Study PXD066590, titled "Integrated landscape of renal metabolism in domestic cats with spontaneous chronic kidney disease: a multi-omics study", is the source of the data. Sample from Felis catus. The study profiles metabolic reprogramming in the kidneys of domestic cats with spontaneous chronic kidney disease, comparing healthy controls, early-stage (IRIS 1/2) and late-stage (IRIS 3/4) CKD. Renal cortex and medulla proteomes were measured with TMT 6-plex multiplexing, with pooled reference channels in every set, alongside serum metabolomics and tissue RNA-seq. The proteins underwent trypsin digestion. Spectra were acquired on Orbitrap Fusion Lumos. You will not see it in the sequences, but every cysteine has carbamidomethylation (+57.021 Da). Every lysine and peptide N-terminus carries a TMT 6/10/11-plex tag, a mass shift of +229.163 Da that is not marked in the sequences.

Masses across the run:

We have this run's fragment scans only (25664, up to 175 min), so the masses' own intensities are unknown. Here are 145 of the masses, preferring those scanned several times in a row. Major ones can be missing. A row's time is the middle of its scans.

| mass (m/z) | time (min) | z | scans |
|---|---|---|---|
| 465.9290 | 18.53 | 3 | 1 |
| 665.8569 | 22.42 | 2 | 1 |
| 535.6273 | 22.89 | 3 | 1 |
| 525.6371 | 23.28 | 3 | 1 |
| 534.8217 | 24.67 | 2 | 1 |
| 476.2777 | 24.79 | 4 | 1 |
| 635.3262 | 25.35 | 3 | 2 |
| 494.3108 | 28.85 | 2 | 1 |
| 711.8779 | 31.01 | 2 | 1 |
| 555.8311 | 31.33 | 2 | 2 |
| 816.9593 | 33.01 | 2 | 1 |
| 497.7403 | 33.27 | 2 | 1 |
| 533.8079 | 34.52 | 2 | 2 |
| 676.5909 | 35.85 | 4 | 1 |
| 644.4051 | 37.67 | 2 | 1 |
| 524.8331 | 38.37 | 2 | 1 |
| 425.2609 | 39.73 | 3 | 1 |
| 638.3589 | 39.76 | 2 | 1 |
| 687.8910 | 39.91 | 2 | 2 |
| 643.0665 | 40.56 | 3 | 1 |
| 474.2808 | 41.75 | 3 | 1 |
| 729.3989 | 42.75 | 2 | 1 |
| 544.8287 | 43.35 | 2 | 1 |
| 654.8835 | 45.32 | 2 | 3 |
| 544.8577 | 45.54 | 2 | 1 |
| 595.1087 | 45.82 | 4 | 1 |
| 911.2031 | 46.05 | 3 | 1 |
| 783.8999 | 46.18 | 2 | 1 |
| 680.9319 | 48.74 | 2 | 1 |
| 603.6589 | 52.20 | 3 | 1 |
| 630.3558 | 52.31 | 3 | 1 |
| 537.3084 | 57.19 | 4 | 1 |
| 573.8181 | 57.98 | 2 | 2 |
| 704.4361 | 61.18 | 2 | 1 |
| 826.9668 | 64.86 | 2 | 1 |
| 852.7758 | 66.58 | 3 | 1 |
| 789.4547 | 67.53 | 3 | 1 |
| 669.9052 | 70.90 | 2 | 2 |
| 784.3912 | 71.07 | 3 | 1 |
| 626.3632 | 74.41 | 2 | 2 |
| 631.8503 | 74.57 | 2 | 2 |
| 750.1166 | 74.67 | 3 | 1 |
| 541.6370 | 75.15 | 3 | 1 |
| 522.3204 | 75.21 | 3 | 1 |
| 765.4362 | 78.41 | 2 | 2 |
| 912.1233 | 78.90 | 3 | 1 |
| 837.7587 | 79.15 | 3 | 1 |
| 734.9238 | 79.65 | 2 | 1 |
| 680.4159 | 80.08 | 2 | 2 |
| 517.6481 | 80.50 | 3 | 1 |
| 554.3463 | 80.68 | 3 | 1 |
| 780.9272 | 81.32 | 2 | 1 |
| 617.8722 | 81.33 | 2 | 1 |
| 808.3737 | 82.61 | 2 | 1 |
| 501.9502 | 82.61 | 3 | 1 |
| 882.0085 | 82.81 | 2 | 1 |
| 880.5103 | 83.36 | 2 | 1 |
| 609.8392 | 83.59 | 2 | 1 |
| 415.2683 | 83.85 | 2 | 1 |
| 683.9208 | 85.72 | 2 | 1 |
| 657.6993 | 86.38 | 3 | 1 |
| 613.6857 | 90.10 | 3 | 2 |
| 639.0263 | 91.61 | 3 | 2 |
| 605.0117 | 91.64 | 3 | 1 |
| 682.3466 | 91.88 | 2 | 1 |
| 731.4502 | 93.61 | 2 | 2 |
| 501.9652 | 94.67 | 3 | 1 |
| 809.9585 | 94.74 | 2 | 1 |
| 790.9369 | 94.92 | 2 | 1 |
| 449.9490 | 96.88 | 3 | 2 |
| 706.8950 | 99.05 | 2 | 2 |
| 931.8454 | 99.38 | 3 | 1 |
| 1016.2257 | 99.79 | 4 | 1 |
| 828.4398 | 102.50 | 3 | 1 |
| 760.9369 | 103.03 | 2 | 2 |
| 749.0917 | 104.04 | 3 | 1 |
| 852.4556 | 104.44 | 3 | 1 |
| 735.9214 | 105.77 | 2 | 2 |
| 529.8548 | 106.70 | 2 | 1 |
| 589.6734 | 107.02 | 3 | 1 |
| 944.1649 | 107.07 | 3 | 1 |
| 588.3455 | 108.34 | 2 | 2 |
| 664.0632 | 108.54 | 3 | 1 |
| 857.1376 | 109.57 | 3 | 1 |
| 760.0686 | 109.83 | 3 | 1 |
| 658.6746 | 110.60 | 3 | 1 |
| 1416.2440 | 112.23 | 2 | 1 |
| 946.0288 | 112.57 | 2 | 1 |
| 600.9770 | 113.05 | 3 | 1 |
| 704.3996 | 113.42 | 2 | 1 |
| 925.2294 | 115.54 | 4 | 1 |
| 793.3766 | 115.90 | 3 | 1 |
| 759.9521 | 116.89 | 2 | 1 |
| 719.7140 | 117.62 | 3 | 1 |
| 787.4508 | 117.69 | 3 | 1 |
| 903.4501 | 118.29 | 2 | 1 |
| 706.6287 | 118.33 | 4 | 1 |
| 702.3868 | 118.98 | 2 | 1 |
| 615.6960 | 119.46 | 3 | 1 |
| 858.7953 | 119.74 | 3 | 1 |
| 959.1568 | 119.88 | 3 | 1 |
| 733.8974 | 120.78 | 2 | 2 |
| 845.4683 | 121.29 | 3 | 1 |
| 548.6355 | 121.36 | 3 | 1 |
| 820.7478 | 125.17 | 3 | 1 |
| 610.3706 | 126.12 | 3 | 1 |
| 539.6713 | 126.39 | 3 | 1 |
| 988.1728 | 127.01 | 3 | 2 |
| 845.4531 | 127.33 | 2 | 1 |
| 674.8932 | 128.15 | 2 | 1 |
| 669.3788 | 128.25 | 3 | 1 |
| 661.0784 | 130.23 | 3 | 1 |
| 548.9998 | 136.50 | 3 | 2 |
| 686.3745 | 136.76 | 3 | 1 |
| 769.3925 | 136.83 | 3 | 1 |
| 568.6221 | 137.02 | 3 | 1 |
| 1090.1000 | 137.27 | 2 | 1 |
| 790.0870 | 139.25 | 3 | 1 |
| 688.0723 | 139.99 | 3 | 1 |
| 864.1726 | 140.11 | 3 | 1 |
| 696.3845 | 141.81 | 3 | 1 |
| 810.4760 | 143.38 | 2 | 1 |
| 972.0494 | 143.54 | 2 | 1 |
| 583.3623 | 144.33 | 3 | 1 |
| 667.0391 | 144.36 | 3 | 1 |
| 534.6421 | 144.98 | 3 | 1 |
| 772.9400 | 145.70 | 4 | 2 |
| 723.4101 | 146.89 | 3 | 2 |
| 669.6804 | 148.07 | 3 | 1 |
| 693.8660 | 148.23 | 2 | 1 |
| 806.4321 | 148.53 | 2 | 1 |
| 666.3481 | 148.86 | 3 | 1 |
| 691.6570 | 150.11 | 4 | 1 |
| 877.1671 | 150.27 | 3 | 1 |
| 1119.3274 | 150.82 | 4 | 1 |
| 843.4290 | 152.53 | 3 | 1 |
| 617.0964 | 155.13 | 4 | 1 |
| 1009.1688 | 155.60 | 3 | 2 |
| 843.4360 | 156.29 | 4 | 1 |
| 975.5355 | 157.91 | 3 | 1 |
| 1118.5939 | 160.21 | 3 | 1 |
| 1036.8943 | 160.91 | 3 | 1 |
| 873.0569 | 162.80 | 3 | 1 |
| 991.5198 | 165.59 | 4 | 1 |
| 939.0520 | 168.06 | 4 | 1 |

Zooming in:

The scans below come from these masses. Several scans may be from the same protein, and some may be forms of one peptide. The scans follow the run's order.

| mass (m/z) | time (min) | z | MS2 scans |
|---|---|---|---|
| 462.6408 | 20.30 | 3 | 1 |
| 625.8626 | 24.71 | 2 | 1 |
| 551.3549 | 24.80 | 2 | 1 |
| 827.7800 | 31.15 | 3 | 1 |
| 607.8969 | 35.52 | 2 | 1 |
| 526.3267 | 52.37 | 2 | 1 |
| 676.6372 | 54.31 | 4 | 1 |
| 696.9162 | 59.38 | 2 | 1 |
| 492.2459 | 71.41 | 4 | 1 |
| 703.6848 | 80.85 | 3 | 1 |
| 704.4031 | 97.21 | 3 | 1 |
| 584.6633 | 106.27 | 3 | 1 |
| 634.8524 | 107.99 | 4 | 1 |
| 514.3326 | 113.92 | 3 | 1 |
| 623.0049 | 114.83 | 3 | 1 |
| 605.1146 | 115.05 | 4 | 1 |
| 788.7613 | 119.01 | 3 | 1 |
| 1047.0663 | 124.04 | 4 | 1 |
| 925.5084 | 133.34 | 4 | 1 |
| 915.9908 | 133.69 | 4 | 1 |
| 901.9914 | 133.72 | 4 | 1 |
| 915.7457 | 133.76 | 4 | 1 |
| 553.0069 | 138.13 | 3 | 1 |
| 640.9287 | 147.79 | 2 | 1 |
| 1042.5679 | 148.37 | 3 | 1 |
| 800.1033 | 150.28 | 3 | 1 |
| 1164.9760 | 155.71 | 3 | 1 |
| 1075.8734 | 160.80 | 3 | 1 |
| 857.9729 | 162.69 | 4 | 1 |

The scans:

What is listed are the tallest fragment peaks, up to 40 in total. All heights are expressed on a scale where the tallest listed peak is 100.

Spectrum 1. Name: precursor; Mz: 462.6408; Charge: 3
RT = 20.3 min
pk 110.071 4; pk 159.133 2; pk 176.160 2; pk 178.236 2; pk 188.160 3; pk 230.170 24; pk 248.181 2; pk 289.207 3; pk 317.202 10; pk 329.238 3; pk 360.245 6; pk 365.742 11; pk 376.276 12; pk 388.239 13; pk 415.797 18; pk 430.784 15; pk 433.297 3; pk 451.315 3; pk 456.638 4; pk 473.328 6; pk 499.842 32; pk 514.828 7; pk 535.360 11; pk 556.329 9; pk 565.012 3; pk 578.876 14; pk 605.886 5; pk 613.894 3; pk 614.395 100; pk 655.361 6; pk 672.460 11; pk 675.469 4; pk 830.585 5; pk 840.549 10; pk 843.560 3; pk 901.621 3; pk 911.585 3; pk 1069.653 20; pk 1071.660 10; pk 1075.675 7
Ions assigned:
m/z 376.276: y1
m/z 830.585: y3
m/z 415.797: y3^2
m/z 901.621: y4
m/z 451.315: y4^2
m/z 499.842: y5^2
m/z 535.360: y6^2
m/z 317.202: b1
m/z 388.239: b2
m/z 556.329: b4
m/z 289.207: a1
m/z 360.245: a2
m/z 456.638: p-18^3
m/z 230.170: intact tag
Possible identities: {"SAPAPKK": "99%"}
Source protein: Histone H2B (H2BC4, A0ABI7Y7W4)

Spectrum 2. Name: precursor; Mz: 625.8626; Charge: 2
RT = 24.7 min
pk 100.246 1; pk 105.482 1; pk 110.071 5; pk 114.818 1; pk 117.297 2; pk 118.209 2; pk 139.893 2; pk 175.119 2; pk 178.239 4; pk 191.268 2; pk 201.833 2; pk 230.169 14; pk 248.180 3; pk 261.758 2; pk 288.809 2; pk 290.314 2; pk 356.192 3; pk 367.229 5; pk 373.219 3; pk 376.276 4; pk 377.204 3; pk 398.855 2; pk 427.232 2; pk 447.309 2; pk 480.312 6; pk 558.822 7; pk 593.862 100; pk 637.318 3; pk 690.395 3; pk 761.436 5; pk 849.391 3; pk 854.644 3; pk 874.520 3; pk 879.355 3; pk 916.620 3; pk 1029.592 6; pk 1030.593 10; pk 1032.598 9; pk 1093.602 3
Ions assigned:
m/z 376.276: y1
m/z 690.395: y4
m/z 761.436: y5
m/z 874.520: y6
m/z 377.204: b1
m/z 593.862: p-64^2
m/z 230.169: intact tag
Possible identities: {"M(ox)LAEQGK": "90%"}
Source protein: proton-translocating NAD(P)(+) transhydrogenase (NNT, A0ABI7ZK95)

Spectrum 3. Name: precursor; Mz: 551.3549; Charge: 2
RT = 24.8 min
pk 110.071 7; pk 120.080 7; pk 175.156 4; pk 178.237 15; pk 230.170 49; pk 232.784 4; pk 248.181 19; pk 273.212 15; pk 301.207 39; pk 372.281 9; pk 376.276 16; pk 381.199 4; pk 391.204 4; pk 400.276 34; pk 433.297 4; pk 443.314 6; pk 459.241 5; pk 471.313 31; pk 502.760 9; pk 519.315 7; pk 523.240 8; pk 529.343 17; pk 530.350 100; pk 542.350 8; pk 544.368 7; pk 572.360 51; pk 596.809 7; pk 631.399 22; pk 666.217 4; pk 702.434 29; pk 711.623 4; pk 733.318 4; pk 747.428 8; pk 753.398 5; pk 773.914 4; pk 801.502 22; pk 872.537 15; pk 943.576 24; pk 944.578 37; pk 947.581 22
Ions assigned:
m/z 376.276: y1
m/z 433.297: y2
m/z 530.350: y3
m/z 631.399: y4
m/z 702.434: y5
m/z 801.502: y6
m/z 301.207: b1
m/z 400.276: b2
m/z 471.313: b3
m/z 572.360: b4
m/z 273.212: a1
m/z 372.281: a2
m/z 443.314: a3
m/z 544.368: a4
m/z 542.350: p-18^2
m/z 230.170: intact tag
Possible identities: {"AVATPGK": "99%"}
Source protein: Nucleolin (NCL, A0ABI7ZIZ4)

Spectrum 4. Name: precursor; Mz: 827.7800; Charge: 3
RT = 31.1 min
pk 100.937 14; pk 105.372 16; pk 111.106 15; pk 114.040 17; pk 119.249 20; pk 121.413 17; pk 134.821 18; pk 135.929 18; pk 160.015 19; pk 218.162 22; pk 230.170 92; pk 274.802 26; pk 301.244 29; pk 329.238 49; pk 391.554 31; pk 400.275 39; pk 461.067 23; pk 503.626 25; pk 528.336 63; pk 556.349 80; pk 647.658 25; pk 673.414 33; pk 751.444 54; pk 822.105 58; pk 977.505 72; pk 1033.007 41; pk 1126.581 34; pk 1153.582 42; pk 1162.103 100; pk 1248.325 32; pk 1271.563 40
Ions assigned:
m/z 977.505: y15^2
m/z 329.238: b1
m/z 400.275: b2
m/z 528.336: b3
m/z 556.349: b6^2
m/z 751.444: b9^2
m/z 301.244: a1
m/z 822.105: p-17^3
m/z 230.170: intact tag
Possible identities: {"VAQPKEVYQQQQYGSGGR": "90%"}
Source protein: Heterogeneous nuclear ribonucleoprotein A/B (Q9XSY6)

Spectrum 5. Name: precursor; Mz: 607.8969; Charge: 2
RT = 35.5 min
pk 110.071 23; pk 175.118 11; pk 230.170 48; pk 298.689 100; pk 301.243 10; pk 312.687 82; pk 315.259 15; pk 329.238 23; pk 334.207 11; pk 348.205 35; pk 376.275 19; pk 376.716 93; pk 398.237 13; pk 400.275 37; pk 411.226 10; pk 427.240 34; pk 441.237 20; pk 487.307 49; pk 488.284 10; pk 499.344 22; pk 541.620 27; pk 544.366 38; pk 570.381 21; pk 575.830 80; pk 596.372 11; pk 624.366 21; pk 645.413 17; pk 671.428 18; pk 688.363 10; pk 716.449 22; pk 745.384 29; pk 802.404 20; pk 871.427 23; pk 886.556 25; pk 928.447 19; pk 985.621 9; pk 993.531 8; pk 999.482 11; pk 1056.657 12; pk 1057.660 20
Ions assigned:
m/z 376.275: y1
m/z 544.366: y3
m/z 645.413: y4
m/z 716.449: y5
m/z 886.556: y7
m/z 329.238: b1
m/z 400.275: b2
m/z 499.344: b3
m/z 570.381: b4
m/z 671.428: b5
m/z 301.243: a1
m/z 230.170: intact tag
Possible identities: {"VAVATPAK": "99%"}
Source protein: Nucleolin (NCL, A0ABI7ZIZ4)

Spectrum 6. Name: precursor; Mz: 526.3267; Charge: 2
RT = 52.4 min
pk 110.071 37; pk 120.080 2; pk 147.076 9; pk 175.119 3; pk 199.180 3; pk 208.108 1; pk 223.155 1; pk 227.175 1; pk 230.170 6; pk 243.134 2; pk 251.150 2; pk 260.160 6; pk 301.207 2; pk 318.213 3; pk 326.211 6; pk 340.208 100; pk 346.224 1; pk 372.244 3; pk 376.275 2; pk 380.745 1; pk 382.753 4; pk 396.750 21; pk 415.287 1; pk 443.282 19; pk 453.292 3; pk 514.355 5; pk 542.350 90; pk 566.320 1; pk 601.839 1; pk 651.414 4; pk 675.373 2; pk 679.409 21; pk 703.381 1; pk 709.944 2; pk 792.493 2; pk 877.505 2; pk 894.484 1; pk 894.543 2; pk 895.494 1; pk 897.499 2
Ions assigned:
m/z 147.076: y1
m/z 260.160: y2
m/z 301.207: b1
m/z 372.244: b2
m/z 443.282: b3
m/z 542.350: b4
m/z 679.409: b5
m/z 340.208: b5^2
m/z 792.493: b6
m/z 396.750: b6^2
m/z 453.292: b7^2
m/z 243.134: y2-17
m/z 415.287: a3
m/z 514.355: a4
m/z 651.414: a5
m/z 199.180: int(LL-28)
m/z 223.155: int(HL-28)
m/z 227.175: int(LL)
m/z 251.150: int(HL)
m/z 110.071: H immonium
m/z 230.170: intact tag
Possible identities: {"AAAVHLLQ": "99%"}
Source protein: Tetratricopeptide repeat protein 38 (TTC38, A0ABI8A2M0)

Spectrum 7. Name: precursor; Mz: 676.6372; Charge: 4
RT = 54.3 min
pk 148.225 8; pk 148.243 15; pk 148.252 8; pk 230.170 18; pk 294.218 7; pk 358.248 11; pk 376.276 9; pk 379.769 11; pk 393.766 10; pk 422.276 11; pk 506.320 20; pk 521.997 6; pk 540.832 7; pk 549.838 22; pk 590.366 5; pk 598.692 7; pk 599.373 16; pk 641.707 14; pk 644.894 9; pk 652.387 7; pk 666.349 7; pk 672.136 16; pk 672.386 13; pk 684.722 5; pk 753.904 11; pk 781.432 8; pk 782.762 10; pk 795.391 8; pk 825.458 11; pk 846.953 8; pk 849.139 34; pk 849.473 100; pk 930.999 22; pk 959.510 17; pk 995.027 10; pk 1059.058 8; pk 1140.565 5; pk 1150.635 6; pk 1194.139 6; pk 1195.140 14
Ions assigned:
m/z 376.276: y1
m/z 652.387: y3
m/z 781.432: y4
m/z 1140.565: y7
m/z 753.904: y10^2
m/z 846.953: y12^2
m/z 930.999: y14^2
m/z 959.510: y15^2
m/z 995.027: y16^2
m/z 1059.058: y17^2
m/z 294.218: b1^2
m/z 358.248: b2^2
m/z 393.766: b3^2
m/z 422.276: b4^2
m/z 506.320: b6^2
m/z 549.838: b7^2
m/z 599.373: b8^2
m/z 521.997: b11^3
m/z 598.692: b13^3
m/z 641.707: b14^3
m/z 684.722: b15^3
m/z 540.832: b7-18^2
m/z 590.366: b8-18^2
m/z 672.136: p-18^4
m/z 672.386: p-17^4
m/z 230.170: intact tag
Possible identities: {"KQAGPASVPLRTEEEFEK": "99%"}
Source protein: Protein disulfide-isomerase (PDIA3, A0ABI8ACP4)

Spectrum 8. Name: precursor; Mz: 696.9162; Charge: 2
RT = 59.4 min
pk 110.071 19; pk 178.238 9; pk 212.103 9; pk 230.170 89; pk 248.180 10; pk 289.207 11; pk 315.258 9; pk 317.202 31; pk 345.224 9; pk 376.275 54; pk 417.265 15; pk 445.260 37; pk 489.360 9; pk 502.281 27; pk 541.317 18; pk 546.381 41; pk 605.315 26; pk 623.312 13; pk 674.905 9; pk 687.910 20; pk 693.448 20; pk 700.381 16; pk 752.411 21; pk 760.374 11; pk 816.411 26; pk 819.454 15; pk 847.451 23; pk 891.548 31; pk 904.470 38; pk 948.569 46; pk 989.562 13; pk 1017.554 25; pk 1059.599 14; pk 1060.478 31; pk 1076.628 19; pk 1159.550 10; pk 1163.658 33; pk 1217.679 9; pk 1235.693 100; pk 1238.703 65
Ions assigned:
m/z 376.275: y1
m/z 489.360: y2
m/z 546.381: y3
m/z 693.448: y4
m/z 891.548: y6
m/z 948.569: y7
m/z 1076.628: y8
m/z 317.202: b1
m/z 445.260: b2
m/z 502.281: b3
m/z 700.381: b5
m/z 847.451: b6
m/z 904.470: b7
m/z 1017.554: b8
m/z 1059.599: y8-17
m/z 289.207: a1
m/z 417.265: a2
m/z 819.454: a6
m/z 989.562: a8
m/z 687.910: p-18^2
m/z 230.170: intact tag
Possible identities: {"SQGPTFGIK": "99%"}
Source protein: C-1-tetrahydrofolate synthase, cytoplasmic (MTHFD1, A0ABI8A560)

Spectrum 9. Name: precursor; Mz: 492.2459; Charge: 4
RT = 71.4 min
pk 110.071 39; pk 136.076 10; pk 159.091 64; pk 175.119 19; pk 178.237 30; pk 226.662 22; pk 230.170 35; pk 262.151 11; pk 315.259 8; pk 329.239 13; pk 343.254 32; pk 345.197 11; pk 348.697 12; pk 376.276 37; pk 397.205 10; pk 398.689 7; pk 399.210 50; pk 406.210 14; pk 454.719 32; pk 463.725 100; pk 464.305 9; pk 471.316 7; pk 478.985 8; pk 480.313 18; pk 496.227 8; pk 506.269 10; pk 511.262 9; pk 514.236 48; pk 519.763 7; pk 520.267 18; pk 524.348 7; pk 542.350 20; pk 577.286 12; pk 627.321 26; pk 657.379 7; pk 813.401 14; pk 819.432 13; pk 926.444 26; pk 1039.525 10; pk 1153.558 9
Ions assigned:
m/z 175.119: y1
m/z 262.151: y2
m/z 399.210: y3
m/z 514.236: y4
m/z 627.321: y5
m/z 813.401: y6
m/z 496.227: y12^3
m/z 343.254: b1
m/z 480.313: b2
m/z 348.697: b4^2
m/z 406.210: b5^2
m/z 926.444: b6
m/z 463.725: b6^2
m/z 1039.525: b7
m/z 520.267: b7^2
m/z 1153.558: b8
m/z 577.286: b8^2
m/z 398.689: y6-17^2
m/z 397.205: b5-18^2
m/z 454.719: b6-18^2
m/z 511.262: b7-18^2
m/z 315.259: a1
m/z 110.071: H immonium
m/z 159.091: W immonium
m/z 230.170: intact tag
Possible identities: {"LHTDDDLNWLDHSR": "99%"}
Source protein: Talin 2 (TLN2, A0ABI7ZNN3)

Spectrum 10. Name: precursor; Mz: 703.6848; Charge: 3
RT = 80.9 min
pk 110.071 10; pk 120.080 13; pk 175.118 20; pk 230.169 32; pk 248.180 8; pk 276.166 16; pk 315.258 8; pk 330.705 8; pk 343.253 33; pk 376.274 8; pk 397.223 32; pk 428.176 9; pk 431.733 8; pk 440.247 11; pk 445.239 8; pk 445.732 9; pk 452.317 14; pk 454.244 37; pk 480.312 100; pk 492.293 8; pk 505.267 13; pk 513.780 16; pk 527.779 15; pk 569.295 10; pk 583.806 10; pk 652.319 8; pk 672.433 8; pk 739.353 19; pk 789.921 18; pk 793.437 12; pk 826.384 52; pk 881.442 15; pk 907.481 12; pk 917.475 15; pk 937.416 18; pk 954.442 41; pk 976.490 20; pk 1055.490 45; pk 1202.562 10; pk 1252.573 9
Ions assigned:
m/z 175.118: y1
m/z 492.293: y4
m/z 652.319: y5
m/z 739.353: y6
m/z 826.384: y7
m/z 954.442: y8
m/z 1055.490: y9
m/z 1202.562: y10
m/z 343.253: b1
m/z 480.312: b2
m/z 793.437: b5
m/z 397.223: b5^2
m/z 907.481: b6
m/z 454.244: b6^2
m/z 527.779: b7^2
m/z 937.416: y8-17
m/z 330.705: b4-18^2
m/z 445.239: b6-18^2
m/z 445.732: b6-17^2
m/z 569.295: b8-18^2
m/z 315.258: a1
m/z 452.317: a2
m/z 428.176: int(PTDN)
m/z 110.071: H immonium
m/z 120.080: F immonium
m/z 230.169: intact tag
Possible identities: {"LHPTDNFTQSSCFGLR": "99%"}
Source protein: Phenazine biosynthesis like protein domain containing (PBLD, A0ABI7ZBV2)

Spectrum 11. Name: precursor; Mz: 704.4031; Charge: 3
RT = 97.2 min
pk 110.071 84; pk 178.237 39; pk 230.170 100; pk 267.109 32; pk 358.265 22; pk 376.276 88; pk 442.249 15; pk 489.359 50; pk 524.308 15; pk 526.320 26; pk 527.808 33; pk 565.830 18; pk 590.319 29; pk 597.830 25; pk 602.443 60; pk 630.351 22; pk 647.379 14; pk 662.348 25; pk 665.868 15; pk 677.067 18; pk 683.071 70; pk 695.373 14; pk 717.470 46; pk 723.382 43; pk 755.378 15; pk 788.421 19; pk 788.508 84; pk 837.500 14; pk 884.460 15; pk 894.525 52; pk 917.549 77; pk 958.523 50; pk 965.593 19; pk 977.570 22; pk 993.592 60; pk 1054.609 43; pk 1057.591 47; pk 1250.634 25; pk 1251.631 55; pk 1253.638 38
Ions assigned:
m/z 376.276: y1
m/z 489.359: y2
m/z 602.443: y3
m/z 717.470: y4
m/z 788.508: y5
m/z 917.549: y6
m/z 1054.609: y7
m/z 527.808: y7^2
m/z 590.319: b3
m/z 788.421: b5
m/z 958.523: b7
m/z 1057.591: b8
m/z 597.830: b9^2
m/z 662.348: b10^2
m/z 755.378: b12^2
m/z 358.265: y1-18
m/z 526.320: b3-64
m/z 837.500: b6-64
m/z 894.525: b7-64
m/z 993.592: b8-64
m/z 683.071: p-64^3
m/z 267.109: int(HE)
m/z 110.071: H immonium
m/z 230.170: intact tag
Possible identities: {"M(ox)VNPTLGVHEADLLK": "99%"}
Source protein: proton-translocating NAD(P)(+) transhydrogenase (NNT, A0ABI7ZK95)

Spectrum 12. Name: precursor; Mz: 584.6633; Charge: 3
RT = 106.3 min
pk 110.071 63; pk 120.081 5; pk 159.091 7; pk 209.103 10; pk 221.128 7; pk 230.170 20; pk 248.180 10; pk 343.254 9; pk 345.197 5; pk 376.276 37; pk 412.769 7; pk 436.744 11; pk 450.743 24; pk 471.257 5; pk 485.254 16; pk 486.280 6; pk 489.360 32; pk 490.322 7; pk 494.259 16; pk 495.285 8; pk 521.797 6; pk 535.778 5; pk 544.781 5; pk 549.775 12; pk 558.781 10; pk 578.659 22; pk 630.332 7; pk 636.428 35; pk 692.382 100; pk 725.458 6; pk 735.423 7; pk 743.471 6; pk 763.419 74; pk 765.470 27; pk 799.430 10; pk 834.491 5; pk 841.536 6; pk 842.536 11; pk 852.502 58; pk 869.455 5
Ions assigned:
m/z 376.276: y1
m/z 489.360: y2
m/z 636.428: y3
m/z 765.470: y4
m/z 852.502: y5
m/z 495.285: y6^2
m/z 343.254: b1
m/z 490.322: b2
m/z 692.382: b4
m/z 763.419: b5
m/z 450.743: b6^2
m/z 494.259: b7^2
m/z 558.781: b8^2
m/z 834.491: y5-18
m/z 486.280: y6-18^2
m/z 521.797: y7-18^2
m/z 485.254: b7-18^2
m/z 549.775: b8-18^2
m/z 735.423: a5
m/z 578.659: p-18^3
m/z 209.103: int(AH)
m/z 110.071: H immonium
m/z 120.081: F immonium
m/z 230.170: intact tag
Possible identities: {"LFSDAHSEFLK": "99%"}
Source protein: Protein disulfide-isomerase (PDIA3, A0ABI8ACP4)

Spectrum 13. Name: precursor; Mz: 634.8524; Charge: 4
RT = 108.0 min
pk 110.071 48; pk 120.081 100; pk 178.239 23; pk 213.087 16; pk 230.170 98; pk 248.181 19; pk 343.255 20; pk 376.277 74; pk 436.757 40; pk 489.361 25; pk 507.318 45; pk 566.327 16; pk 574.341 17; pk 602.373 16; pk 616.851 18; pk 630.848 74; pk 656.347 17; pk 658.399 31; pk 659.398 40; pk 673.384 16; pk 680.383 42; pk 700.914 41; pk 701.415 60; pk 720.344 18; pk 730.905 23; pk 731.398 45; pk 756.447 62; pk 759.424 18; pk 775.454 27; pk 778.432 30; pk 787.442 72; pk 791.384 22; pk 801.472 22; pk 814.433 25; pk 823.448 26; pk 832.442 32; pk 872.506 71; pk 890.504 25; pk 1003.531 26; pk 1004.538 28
Ions assigned:
m/z 376.277: y1
m/z 507.318: y2
m/z 778.432: y5
m/z 566.327: b7^2
m/z 630.848: b8^2
m/z 680.383: b9^2
m/z 730.905: b10^2
m/z 759.424: b11^2
m/z 823.448: b12^2
m/z 230.170: intact tag
Possible identities: {"GDKDGSLEVTGQLGDVMK": "99%"}
Source protein: Lon protease homolog, mitochondrial (LONP1, A0ABI7ZML1)
Probably mixed in: LVSEEFSISEKAPGPEK, 4+, precursor 634.36. Ions: y3 602.373, b4 658.399, y4 659.398, y5 756.447, b5 787.442

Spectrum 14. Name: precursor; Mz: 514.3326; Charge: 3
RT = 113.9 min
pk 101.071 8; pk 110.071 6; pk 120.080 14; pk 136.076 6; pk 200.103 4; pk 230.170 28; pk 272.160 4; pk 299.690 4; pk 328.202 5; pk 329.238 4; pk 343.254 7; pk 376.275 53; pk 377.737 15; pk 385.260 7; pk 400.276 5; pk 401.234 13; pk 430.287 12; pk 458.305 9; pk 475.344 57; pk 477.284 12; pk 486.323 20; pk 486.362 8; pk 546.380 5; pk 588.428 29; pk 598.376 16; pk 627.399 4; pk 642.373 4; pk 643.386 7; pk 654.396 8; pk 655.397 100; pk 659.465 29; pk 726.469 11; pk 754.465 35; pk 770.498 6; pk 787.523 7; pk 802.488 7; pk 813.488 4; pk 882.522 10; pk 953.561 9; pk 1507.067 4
Ions assigned:
m/z 376.275: y1
m/z 475.344: y2
m/z 588.428: y3
m/z 659.465: y4
m/z 787.523: y5
m/z 343.254: b1
m/z 430.287: b2
m/z 598.376: b4
m/z 655.397: b5
m/z 754.465: b6
m/z 882.522: b7
m/z 953.561: b8
m/z 770.498: y5-17
m/z 627.399: a5
m/z 726.469: a6
m/z 200.103: int(QA)
m/z 101.071: Q immonium
m/z 230.170: intact tag
Possible identities: {"LSPAGVQALVK": "99%"}
Source protein: proton-translocating NAD(P)(+) transhydrogenase (NNT, A0ABI7ZK95)

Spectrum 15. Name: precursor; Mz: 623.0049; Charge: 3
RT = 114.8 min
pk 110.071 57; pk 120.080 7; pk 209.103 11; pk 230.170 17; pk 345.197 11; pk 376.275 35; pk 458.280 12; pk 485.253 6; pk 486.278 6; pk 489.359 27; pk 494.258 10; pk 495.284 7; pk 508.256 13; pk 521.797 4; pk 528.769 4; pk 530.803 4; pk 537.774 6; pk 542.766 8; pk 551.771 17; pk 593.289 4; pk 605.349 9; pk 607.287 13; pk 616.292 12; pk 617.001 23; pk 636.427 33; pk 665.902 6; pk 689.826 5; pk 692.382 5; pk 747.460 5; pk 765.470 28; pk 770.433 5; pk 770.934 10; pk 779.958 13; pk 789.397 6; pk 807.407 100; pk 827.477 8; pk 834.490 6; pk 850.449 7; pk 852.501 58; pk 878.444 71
Relative to scan 12, this peptide measures about 115.02 Da heavier. The peaks in common include that scan's y1, y2, y3, y4, y5 and y6^2. Moved by the same mass, divided by the ion's charge: scan 12's b1 to 458.280 (b2 here), b2 to 605.349 (b3 here), b4 to 807.407 (b5 here), b5 to 878.444 (b6 here), b6^2 to 508.256 (b7^2 here).
Ions assigned:
m/z 376.275: y1
m/z 489.359: y2
m/z 636.427: y3
m/z 765.470: y4
m/z 852.501: y5
m/z 495.284: y6^2
m/z 530.803: y7^2
m/z 345.197: b1
m/z 458.280: b2
m/z 605.349: b3
m/z 692.382: b4
m/z 807.407: b5
m/z 878.444: b6
m/z 508.256: b7^2
m/z 551.771: b8^2
m/z 616.292: b9^2
m/z 689.826: b10^2
m/z 747.460: y4-18
m/z 834.490: y5-18
m/z 486.278: y6-18^2
m/z 521.797: y7-18^2
m/z 789.397: b5-18
m/z 542.766: b8-18^2
m/z 607.287: b9-18^2
m/z 850.449: a6
m/z 617.001: p-18^3
m/z 209.103: int(AH)
m/z 110.071: H immonium
m/z 120.080: F immonium
m/z 230.170: intact tag
Possible identities: {"DLFSDAHSEFLK": "99%"}
Source protein: Protein disulfide-isomerase (PDIA3, A0ABI8ACP4)

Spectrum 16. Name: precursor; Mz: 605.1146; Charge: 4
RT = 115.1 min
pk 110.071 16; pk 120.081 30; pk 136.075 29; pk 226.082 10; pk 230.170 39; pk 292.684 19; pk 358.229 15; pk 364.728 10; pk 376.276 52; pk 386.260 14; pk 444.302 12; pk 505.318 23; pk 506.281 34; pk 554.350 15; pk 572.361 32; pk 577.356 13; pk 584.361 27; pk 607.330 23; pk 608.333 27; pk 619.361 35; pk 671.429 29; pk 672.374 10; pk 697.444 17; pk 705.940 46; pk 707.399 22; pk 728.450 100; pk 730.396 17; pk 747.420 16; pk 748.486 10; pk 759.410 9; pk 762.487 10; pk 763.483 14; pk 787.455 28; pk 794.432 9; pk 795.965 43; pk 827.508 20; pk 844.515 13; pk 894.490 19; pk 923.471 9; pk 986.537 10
Ions assigned:
m/z 376.276: y1
m/z 505.318: y2
m/z 619.361: y3
m/z 747.420: y4
m/z 894.490: y5
m/z 795.965: y9^2
m/z 358.229: b1
m/z 572.361: b3
m/z 671.429: b4
m/z 728.450: b5
m/z 705.940: b9^2
m/z 762.487: b10^2
m/z 730.396: y4-17
m/z 787.455: y9-17^2
m/z 554.350: b3-18
m/z 584.361: int(PKE)
m/z 697.444: int(PKEI)
m/z 844.515: int(PKEIF)
m/z 120.081: F immonium
m/z 230.170: intact tag
Possible identities: {"QLTVGVPKEIFQNEK": "99%"}
Source protein: proton-translocating NAD(P)(+) transhydrogenase (NNT, A0ABI7ZK95)

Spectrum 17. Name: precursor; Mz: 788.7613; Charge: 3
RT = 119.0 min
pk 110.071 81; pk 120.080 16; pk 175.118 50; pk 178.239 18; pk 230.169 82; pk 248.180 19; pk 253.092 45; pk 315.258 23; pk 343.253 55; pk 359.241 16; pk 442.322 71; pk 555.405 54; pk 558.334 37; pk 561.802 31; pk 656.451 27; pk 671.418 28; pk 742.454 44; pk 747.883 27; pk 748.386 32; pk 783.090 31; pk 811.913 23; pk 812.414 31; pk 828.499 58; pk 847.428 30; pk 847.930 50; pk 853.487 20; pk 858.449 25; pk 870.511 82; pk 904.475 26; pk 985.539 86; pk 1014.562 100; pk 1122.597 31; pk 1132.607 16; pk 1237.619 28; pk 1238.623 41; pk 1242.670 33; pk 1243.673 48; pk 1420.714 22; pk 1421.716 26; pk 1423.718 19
Ions assigned:
m/z 175.118: y1
m/z 359.241: y3
m/z 558.334: y5
m/z 671.418: y6
m/z 742.454: y7
m/z 870.511: y8
m/z 985.539: y9
m/z 1122.597: y10
m/z 561.802: y10^2
m/z 1237.619: y11
m/z 343.253: b1
m/z 442.322: b2
m/z 555.405: b3
m/z 656.451: b4
m/z 828.499: b6
m/z 1014.562: b8
m/z 1242.670: b10
m/z 747.883: b12^2
m/z 811.913: b13^2
m/z 847.428: b14^2
m/z 853.487: y8-17
m/z 315.258: a1
m/z 783.090: p-17^3
m/z 253.092: int(DH)
m/z 110.071: H immonium
m/z 230.169: intact tag
m/z 748.386: b12^2 M+1
m/z 812.414: b13^2 M+1
m/z 847.930: b14^2 M+1
m/z 1238.623: y11 M+1
m/z 1243.673: b10 M+1
Possible identities: {"IVITGDADIDHDQALAQAIR": "99%"}
Source protein: FERM domain-containing protein (EPB41L2, A0ABI7X4X9)

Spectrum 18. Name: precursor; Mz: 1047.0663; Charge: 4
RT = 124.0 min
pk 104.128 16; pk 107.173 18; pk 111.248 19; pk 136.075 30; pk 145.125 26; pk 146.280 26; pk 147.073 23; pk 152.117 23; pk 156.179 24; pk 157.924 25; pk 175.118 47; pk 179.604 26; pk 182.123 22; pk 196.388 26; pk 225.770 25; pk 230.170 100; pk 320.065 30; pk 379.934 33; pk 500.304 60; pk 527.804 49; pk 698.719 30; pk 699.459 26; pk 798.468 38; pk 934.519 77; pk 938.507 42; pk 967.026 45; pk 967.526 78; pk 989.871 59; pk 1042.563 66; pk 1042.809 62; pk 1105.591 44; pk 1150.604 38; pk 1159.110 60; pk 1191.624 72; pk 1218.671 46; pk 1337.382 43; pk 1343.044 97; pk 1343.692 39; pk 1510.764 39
Ions assigned:
m/z 175.118: y1
m/z 527.804: y9^2
m/z 938.507: y17^2
m/z 967.026: y18^2
m/z 1159.110: y22^2
m/z 500.304: b3
m/z 798.468: b7
m/z 1105.591: b10
m/z 1218.671: b11
m/z 1510.764: b13
m/z 934.519: b14^2
m/z 1337.382: b35^3
m/z 1150.604: y22-17^2
m/z 1042.563: p-17^4
m/z 136.075: Y immonium
m/z 230.170: intact tag
m/z 967.526: y18^2 M+1
m/z 1042.809: p-17^4 M+1
Possible identities: {"GVNIGGAGSYIYEKPSAEGPQVTGPIEVPVVRAEER isolated at M+1": "90%"}
Source protein: Cysteine-rich protein 2 (CRIP2, A0ABI7X408)

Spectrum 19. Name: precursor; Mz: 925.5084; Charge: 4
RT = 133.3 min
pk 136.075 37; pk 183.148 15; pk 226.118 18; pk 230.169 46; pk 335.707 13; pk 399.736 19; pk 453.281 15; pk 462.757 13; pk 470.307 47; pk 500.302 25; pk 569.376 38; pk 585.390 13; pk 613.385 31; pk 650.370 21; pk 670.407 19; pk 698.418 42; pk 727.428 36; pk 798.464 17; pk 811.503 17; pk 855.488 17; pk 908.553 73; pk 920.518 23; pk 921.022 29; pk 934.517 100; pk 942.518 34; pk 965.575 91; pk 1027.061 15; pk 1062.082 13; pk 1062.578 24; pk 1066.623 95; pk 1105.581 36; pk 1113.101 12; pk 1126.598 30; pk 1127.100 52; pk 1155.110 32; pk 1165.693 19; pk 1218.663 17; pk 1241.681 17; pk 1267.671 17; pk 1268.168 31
Ions assigned:
m/z 470.307: y4
m/z 569.376: y5
m/z 698.418: y6
m/z 811.503: y7
m/z 908.553: y8
m/z 965.575: y9
m/z 1066.623: y10
m/z 1165.693: y11
m/z 500.302: b3
m/z 613.385: b4
m/z 670.407: b5
m/z 727.428: b6
m/z 798.464: b7
m/z 855.488: b8
m/z 942.518: b9
m/z 1105.581: b10
m/z 1218.663: b11
m/z 934.517: b14^2
m/z 1062.082: b17^2
m/z 1126.598: b18^2
m/z 1155.110: b19^2
m/z 1267.671: b21^2
m/z 453.281: y4-17
m/z 585.390: a4
m/z 226.118: int(PQ)
m/z 650.370: int(YEK)
m/z 136.075: Y immonium
m/z 230.169: intact tag
m/z 1062.578: b17^2 M+1
m/z 1127.100: b18^2 M+1
m/z 1268.168: b21^2 M+1
Possible identities: {"GVNIGGAGSYIYEKPSAEGPQVTGPIEVPVVR": "99%"}
Source protein: Cysteine-rich protein 2 (CRIP2, A0ABI7X408)

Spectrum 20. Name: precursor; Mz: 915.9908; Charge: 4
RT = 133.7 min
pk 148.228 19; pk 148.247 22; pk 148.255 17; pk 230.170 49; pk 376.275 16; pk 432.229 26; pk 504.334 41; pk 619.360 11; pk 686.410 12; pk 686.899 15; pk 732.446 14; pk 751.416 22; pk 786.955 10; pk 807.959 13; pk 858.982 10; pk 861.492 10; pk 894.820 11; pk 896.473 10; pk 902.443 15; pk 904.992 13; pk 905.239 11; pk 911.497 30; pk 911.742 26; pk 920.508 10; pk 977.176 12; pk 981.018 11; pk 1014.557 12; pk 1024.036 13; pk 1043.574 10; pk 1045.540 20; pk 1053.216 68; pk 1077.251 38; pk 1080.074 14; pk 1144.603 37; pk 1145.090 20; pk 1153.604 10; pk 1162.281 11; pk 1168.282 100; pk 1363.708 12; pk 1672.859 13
Ions assigned: none made
Possible identities: unidentified

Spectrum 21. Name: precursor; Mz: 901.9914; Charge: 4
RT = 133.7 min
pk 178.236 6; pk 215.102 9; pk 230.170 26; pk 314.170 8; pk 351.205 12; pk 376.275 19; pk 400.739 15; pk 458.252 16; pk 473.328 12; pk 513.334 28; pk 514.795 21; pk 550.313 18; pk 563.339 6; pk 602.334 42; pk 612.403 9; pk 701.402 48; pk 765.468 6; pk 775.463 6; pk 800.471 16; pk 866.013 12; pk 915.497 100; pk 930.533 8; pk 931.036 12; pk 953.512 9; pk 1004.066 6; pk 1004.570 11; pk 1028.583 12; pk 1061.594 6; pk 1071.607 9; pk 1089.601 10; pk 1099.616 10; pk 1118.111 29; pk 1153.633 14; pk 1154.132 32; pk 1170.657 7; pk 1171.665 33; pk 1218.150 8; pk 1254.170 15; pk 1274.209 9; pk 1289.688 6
Ions assigned:
m/z 376.275: y1
m/z 513.334: y2
m/z 612.403: y3
m/z 775.463: y4
m/z 1171.665: y8
m/z 866.013: y11^2
m/z 930.533: y12^2
m/z 1004.066: y13^2
m/z 1089.601: y15^2
m/z 1118.111: y16^2
m/z 1153.633: y17^2
m/z 1218.150: y18^2
m/z 602.334: b4
m/z 701.402: b5
m/z 800.471: b6
m/z 915.497: b7
m/z 1028.583: b8
m/z 1099.616: b9
m/z 1170.657: b10
m/z 215.102: int(VD)
m/z 314.170: int(VVD)
m/z 230.170: intact tag
m/z 931.036: y12^2 M+1
m/z 1004.570: y13^2 M+1
m/z 1154.132: y17^2 M+1
Possible identities: {"EGSVVVDLAAEAGGNFETTKPGELYVHK": "99%"}
Source protein: proton-translocating NAD(P)(+) transhydrogenase (NNT, A0ABI7ZK95)

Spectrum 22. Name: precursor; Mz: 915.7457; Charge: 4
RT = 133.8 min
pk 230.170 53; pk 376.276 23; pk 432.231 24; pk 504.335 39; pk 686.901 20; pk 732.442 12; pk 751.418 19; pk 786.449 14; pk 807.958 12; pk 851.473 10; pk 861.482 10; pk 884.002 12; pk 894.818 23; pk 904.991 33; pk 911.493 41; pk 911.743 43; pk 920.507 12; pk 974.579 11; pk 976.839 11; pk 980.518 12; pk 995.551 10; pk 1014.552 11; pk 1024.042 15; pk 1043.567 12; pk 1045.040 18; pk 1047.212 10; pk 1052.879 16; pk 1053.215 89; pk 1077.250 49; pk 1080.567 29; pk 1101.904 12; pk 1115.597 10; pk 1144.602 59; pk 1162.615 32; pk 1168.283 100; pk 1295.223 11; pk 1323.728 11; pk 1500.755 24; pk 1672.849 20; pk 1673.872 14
Ions assigned:
m/z 376.276: y1
m/z 504.335: y2
m/z 732.442: y4
m/z 861.482: y5
m/z 974.579: y6
m/z 786.449: y11^2
m/z 1144.602: y17^2
m/z 432.231: b2
m/z 686.901: b9^2
m/z 751.418: b10^2
m/z 807.958: b11^2
m/z 980.518: b14^2
m/z 1045.040: b15^2
m/z 1080.567: b16^2
m/z 976.839: b22^3
m/z 1014.552: b23^3
m/z 1052.879: b24^3
m/z 911.493: p-17^4
m/z 230.170: intact tag
m/z 911.743: p-17^4 M+1
Possible identities: {"SDTSGPQIKELTDEEAERLQLEIDQK": "99%"}
Source protein: Nuclear migration protein nudC (NUDC, A0ABI8A7A7)

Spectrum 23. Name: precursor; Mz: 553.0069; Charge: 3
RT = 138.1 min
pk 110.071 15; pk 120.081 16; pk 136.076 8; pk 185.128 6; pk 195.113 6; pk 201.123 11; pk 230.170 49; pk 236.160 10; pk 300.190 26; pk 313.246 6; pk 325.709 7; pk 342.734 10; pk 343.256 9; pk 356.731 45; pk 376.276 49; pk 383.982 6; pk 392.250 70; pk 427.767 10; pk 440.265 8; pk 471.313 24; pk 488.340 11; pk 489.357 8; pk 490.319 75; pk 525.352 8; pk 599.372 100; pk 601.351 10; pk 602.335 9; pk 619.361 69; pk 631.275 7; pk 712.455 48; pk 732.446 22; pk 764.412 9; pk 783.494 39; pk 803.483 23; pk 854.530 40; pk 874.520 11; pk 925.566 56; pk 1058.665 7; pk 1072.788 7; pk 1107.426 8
Ions assigned:
m/z 376.276: y1
m/z 490.319: y2
m/z 619.361: y3
m/z 732.446: y4
m/z 803.483: y5
m/z 874.520: y6
m/z 343.256: b1
m/z 471.313: b2
m/z 599.372: b3
m/z 712.455: b4
m/z 783.494: b5
m/z 854.530: b6
m/z 925.566: b7
m/z 601.351: y3-18
m/z 602.335: y3-17
m/z 185.128: int(IA)
m/z 230.170: intact tag
Possible identities: {"LQQIAAALENK": "99%"}
Source protein: Sema domain-containing protein (UBA7, A0ABI7ZKW7)

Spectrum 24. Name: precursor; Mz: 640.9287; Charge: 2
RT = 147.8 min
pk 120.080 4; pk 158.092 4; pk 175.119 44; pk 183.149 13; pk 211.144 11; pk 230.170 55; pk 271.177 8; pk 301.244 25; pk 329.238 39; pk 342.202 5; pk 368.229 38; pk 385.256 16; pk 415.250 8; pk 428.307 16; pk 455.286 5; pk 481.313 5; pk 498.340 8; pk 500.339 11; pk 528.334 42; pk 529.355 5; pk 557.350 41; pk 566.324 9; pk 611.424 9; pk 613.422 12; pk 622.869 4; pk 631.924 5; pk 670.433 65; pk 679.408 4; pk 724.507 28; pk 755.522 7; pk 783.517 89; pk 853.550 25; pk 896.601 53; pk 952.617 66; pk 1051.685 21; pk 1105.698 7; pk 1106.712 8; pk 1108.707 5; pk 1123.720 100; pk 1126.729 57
Ions assigned:
m/z 175.119: y1
m/z 385.256: y3
m/z 498.340: y4
m/z 611.424: y5
m/z 724.507: y6
m/z 853.550: y7
m/z 952.617: y8
m/z 329.238: b1
m/z 428.307: b2
m/z 557.350: b3
m/z 670.433: b4
m/z 783.517: b5
m/z 896.601: b6
m/z 158.092: y1-17
m/z 271.177: y2-17
m/z 368.229: y3-17
m/z 481.313: y4-17
m/z 301.244: a1
m/z 529.355: a3
m/z 755.522: a5
m/z 631.924: p-18^2
m/z 183.149: int(LP-28)
m/z 211.144: int(LP)
m/z 342.202: int(VEL)
m/z 455.286: int(VELL)
m/z 230.170: intact tag
Possible identities: {"VVELLLPIR": "99%"}
Source protein: Tetratricopeptide repeat protein 38 (TTC38, A0ABI8A2M0)

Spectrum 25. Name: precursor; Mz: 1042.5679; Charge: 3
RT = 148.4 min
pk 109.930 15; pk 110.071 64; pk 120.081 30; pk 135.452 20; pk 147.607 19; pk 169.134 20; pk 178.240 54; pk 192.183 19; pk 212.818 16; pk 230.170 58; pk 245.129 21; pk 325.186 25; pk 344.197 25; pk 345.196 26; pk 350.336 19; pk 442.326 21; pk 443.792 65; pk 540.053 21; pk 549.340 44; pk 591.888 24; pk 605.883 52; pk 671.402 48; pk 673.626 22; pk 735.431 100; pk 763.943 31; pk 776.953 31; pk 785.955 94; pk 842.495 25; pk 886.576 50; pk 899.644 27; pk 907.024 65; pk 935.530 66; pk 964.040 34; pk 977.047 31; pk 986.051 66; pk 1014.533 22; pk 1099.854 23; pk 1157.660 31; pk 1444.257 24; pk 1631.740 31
Ions assigned:
m/z 345.196: b1
m/z 886.576: b4
m/z 443.792: b4^2
m/z 549.340: b6^2
m/z 605.883: b7^2
m/z 671.402: b8^2
m/z 735.431: b9^2
m/z 785.955: b10^2
m/z 842.495: b11^2
m/z 907.024: b12^2
m/z 935.530: b13^2
m/z 986.051: b14^2
m/z 776.953: b10-18^2
m/z 977.047: b14-18^2
m/z 245.129: int(PF)
m/z 325.186: int(PNL)
m/z 344.197: int(PVF)
m/z 110.071: H immonium
m/z 120.081: F immonium
m/z 230.170: intact tag
Possible identities: {"DAIKPNLMQTLEGTPVFVHAGPFAN": "99%"}
Source protein: C-1-tetrahydrofolate synthase, cytoplasmic (MTHFD1, A0ABI8A560)

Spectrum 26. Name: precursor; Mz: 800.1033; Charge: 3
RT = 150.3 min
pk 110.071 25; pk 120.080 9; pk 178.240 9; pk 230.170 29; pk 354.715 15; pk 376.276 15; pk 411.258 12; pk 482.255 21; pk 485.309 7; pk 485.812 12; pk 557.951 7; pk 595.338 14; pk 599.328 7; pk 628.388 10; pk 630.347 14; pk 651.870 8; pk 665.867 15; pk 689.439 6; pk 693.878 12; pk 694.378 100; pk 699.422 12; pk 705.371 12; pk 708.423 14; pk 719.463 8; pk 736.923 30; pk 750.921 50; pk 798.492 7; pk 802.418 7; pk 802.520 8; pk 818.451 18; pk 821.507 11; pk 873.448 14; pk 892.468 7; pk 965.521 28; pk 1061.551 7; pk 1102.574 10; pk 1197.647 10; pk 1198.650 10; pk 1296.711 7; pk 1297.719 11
Ions assigned:
m/z 705.371: y7
m/z 818.451: y8
m/z 965.521: y9
m/z 1102.574: y10
m/z 482.255: b2
m/z 595.338: b3
m/z 708.423: b4
m/z 354.715: b4^2
m/z 821.507: b5
m/z 411.258: b5^2
m/z 1197.647: b8
m/z 599.328: b8^2
m/z 1296.711: b9
m/z 110.071: H immonium
m/z 120.080: F immonium
m/z 230.170: intact tag
m/z 1198.650: b8 M+1
Possible identities: {"DHILLFNDVHFLMASLGAR": "99%"}
Source protein: Tetratricopeptide repeat protein 38 (TTC38, A0ABI8A2M0)

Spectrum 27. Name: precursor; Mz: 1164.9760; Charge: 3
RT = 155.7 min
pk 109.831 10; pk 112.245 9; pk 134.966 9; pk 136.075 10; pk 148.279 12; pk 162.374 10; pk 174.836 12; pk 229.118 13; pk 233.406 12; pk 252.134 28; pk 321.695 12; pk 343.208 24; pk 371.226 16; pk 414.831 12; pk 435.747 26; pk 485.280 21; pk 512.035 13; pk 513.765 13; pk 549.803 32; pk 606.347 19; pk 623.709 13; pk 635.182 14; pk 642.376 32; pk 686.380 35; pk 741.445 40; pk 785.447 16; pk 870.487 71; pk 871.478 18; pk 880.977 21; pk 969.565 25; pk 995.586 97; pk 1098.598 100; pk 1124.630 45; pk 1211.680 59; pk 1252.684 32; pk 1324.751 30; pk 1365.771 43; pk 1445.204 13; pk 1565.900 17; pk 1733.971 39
Ions assigned:
m/z 343.208: y3
m/z 686.380: y6
m/z 785.447: y7
m/z 995.586: y9
m/z 1124.630: y10
m/z 1252.684: y11
m/z 1365.771: y12
m/z 1565.900: y14
m/z 1733.971: y16
m/z 642.376: b4
m/z 741.445: b5
m/z 870.487: b6
m/z 1098.598: b8
m/z 1211.680: b9
m/z 229.118: int(VE)
m/z 136.075: Y immonium
Possible identities: {"VGQQVEVELLGTNYPATVIQEPLVLTEPAR": "99%"}
Source protein: Dimethylglycine dehydrogenase (DMGDH, A0ABI7YBQ1)

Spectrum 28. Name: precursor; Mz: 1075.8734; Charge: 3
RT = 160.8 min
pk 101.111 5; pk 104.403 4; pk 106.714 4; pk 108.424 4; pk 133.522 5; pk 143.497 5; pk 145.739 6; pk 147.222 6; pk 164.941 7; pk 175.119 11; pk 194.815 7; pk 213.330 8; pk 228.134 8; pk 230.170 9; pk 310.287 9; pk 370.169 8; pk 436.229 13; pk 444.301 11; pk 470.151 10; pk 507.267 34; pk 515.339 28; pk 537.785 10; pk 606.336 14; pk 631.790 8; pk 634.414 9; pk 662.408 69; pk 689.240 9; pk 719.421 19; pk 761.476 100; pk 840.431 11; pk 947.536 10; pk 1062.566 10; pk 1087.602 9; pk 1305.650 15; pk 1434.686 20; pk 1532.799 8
Ions assigned:
m/z 175.119: y1
m/z 436.229: y4
m/z 507.267: y5
m/z 606.336: y6
m/z 719.421: y7
m/z 947.536: y9
m/z 1062.566: y10
m/z 1305.650: y12
m/z 1434.686: y13
m/z 444.301: b2
m/z 515.339: b3
m/z 662.408: b4
m/z 761.476: b5
m/z 1087.602: b8
m/z 634.414: a4
m/z 228.134: int(LN)
m/z 230.170: intact tag
Possible identities: {"ITAFVPNDGCLNFIEENDEVLVAGFGR": "99%"}
Source protein: Small ribosomal subunit protein uS12 (RPS23, A0ABI7Z9Q5)

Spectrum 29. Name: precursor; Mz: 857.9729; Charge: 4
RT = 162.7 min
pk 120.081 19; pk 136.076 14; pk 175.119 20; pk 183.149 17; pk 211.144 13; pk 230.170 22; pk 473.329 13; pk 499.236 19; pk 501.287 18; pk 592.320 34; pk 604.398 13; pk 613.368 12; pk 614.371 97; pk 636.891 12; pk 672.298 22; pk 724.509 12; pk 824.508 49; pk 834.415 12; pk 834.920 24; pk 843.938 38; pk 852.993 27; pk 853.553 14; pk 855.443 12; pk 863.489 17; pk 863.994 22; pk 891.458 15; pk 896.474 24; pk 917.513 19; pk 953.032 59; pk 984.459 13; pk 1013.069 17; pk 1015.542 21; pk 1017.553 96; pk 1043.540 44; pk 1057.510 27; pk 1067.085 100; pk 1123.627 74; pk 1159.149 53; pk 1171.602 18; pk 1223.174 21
Against scan 24, this peptide measures about 2148.02 Da heavier. The peaks in common include that scan's y1, y6 and y7.
Ions assigned:
m/z 175.119: y1
m/z 724.509: y6
m/z 853.553: y7
m/z 604.398: y10^2
m/z 852.993: y15^2
m/z 917.513: y16^2
m/z 953.032: y17^2
m/z 1017.553: y18^2
m/z 1067.085: y19^2
m/z 1123.627: y20^2
m/z 1159.149: y21^2
m/z 1223.174: y22^2
m/z 501.287: b3
m/z 614.371: b4
m/z 824.508: b6
m/z 183.149: int(LP-28)
m/z 211.144: int(LP)
m/z 499.236: int(PLCQ)
m/z 230.170: intact tag
Possible identities: {"DVGLPLCQALVEAENGNPDRVVELLLPIR": "99%"}
Source protein: Tetratricopeptide repeat protein 38 (TTC38, A0ABI8A2M0)

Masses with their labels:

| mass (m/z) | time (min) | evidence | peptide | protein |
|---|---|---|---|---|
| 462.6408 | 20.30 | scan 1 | SAPAPKK | H2BC4 |
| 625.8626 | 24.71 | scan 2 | M(ox)LAEQGK | NNT |
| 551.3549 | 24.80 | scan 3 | AVATPGK | NCL |
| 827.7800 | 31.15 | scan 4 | VAQPKEVYQQQQYGSGGR | Heterogeneous nuclear ribonucleoprotein A/B (Q9XSY6) |
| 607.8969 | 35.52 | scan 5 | VAVATPAK | NCL |
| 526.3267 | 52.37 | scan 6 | AAAVHLLQ | TTC38 |
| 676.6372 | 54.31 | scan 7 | KQAGPASVPLRTEEEFEK | PDIA3 |
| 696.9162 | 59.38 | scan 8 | SQGPTFGIK | MTHFD1 |
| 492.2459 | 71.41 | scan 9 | LHTDDDLNWLDHSR | TLN2 |
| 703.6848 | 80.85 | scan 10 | LHPTDNFTQSSCFGLR | PBLD |
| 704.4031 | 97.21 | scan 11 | M(ox)VNPTLGVHEADLLK | NNT |
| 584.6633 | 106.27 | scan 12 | LFSDAHSEFLK | PDIA3 |
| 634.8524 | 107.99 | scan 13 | GDKDGSLEVTGQLGDVMK | LONP1 |
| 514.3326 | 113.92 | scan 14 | LSPAGVQALVK | NNT |
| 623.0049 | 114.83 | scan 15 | DLFSDAHSEFLK | PDIA3 |
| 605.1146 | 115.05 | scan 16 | QLTVGVPKEIFQNEK | NNT |
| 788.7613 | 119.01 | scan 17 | IVITGDADIDHDQALAQAIR | EPB41L2 |
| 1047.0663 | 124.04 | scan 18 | GVNIGGAGSYIYEKPSAEGPQVTGPIEVPVVRAEER isolated at M+1 | CRIP2 |
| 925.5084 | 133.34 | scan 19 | GVNIGGAGSYIYEKPSAEGPQVTGPIEVPVVR | CRIP2 |
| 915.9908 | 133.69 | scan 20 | unknown | - |
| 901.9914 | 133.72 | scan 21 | EGSVVVDLAAEAGGNFETTKPGELYVHK | NNT |
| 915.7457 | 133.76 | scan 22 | SDTSGPQIKELTDEEAERLQLEIDQK | NUDC |
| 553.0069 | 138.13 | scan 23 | LQQIAAALENK | UBA7 |
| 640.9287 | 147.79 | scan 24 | VVELLLPIR | TTC38 |
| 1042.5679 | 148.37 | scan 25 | DAIKPNLMQTLEGTPVFVHAGPFAN | MTHFD1 |
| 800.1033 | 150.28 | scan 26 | DHILLFNDVHFLMASLGAR | TTC38 |
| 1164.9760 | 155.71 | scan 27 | VGQQVEVELLGTNYPATVIQEPLVLTEPAR | DMGDH |
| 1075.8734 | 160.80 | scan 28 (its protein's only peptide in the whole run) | ITAFVPNDGCLNFIEENDEVLVAGFGR | RPS23 (rests on one peptide) |
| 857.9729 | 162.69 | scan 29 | DVGLPLCQALVEAENGNPDRVVELLLPIR | TTC38 |

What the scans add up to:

- Scans 2, 11, 14, 16 and 21: 5 peptides of proton-translocating NAD(P)(+) transhydrogenase (NNT, A0ABI7ZK95). These scans cover residues 58-72, 76-86, 134-148, 341-368 and 952-958 of its 1088 residues.
- Scans 3 and 5: 2 peptides of Nucleolin (NCL, A0ABI7ZIZ4). These scans cover residues 111-118 and 142-148 of its 754 residues.
- Scans 6, 24, 26 and 29: 4 peptides of Tetratricopeptide repeat protein 38 (TTC38, A0ABI8A2M0). These scans cover residues 286-304, 334-362 and 422-429 of its 429 residues.
- Scans 7, 12 and 15: 3 peptides of Protein disulfide-isomerase (PDIA3, A0ABI8ACP4). These scans cover residues 130-147 and 162-173 of its 505 residues.
- Scans 8 and 25: 2 peptides of C-1-tetrahydrofolate synthase, cytoplasmic (MTHFD1, A0ABI8A560). These scans cover residues 413-421 and 617-641 of its 935 residues.
- Scans 18 and 19: 2 peptides of Cysteine-rich protein 2 (CRIP2, A0ABI7X408). These scans cover residues 57-92 of its 199 residues.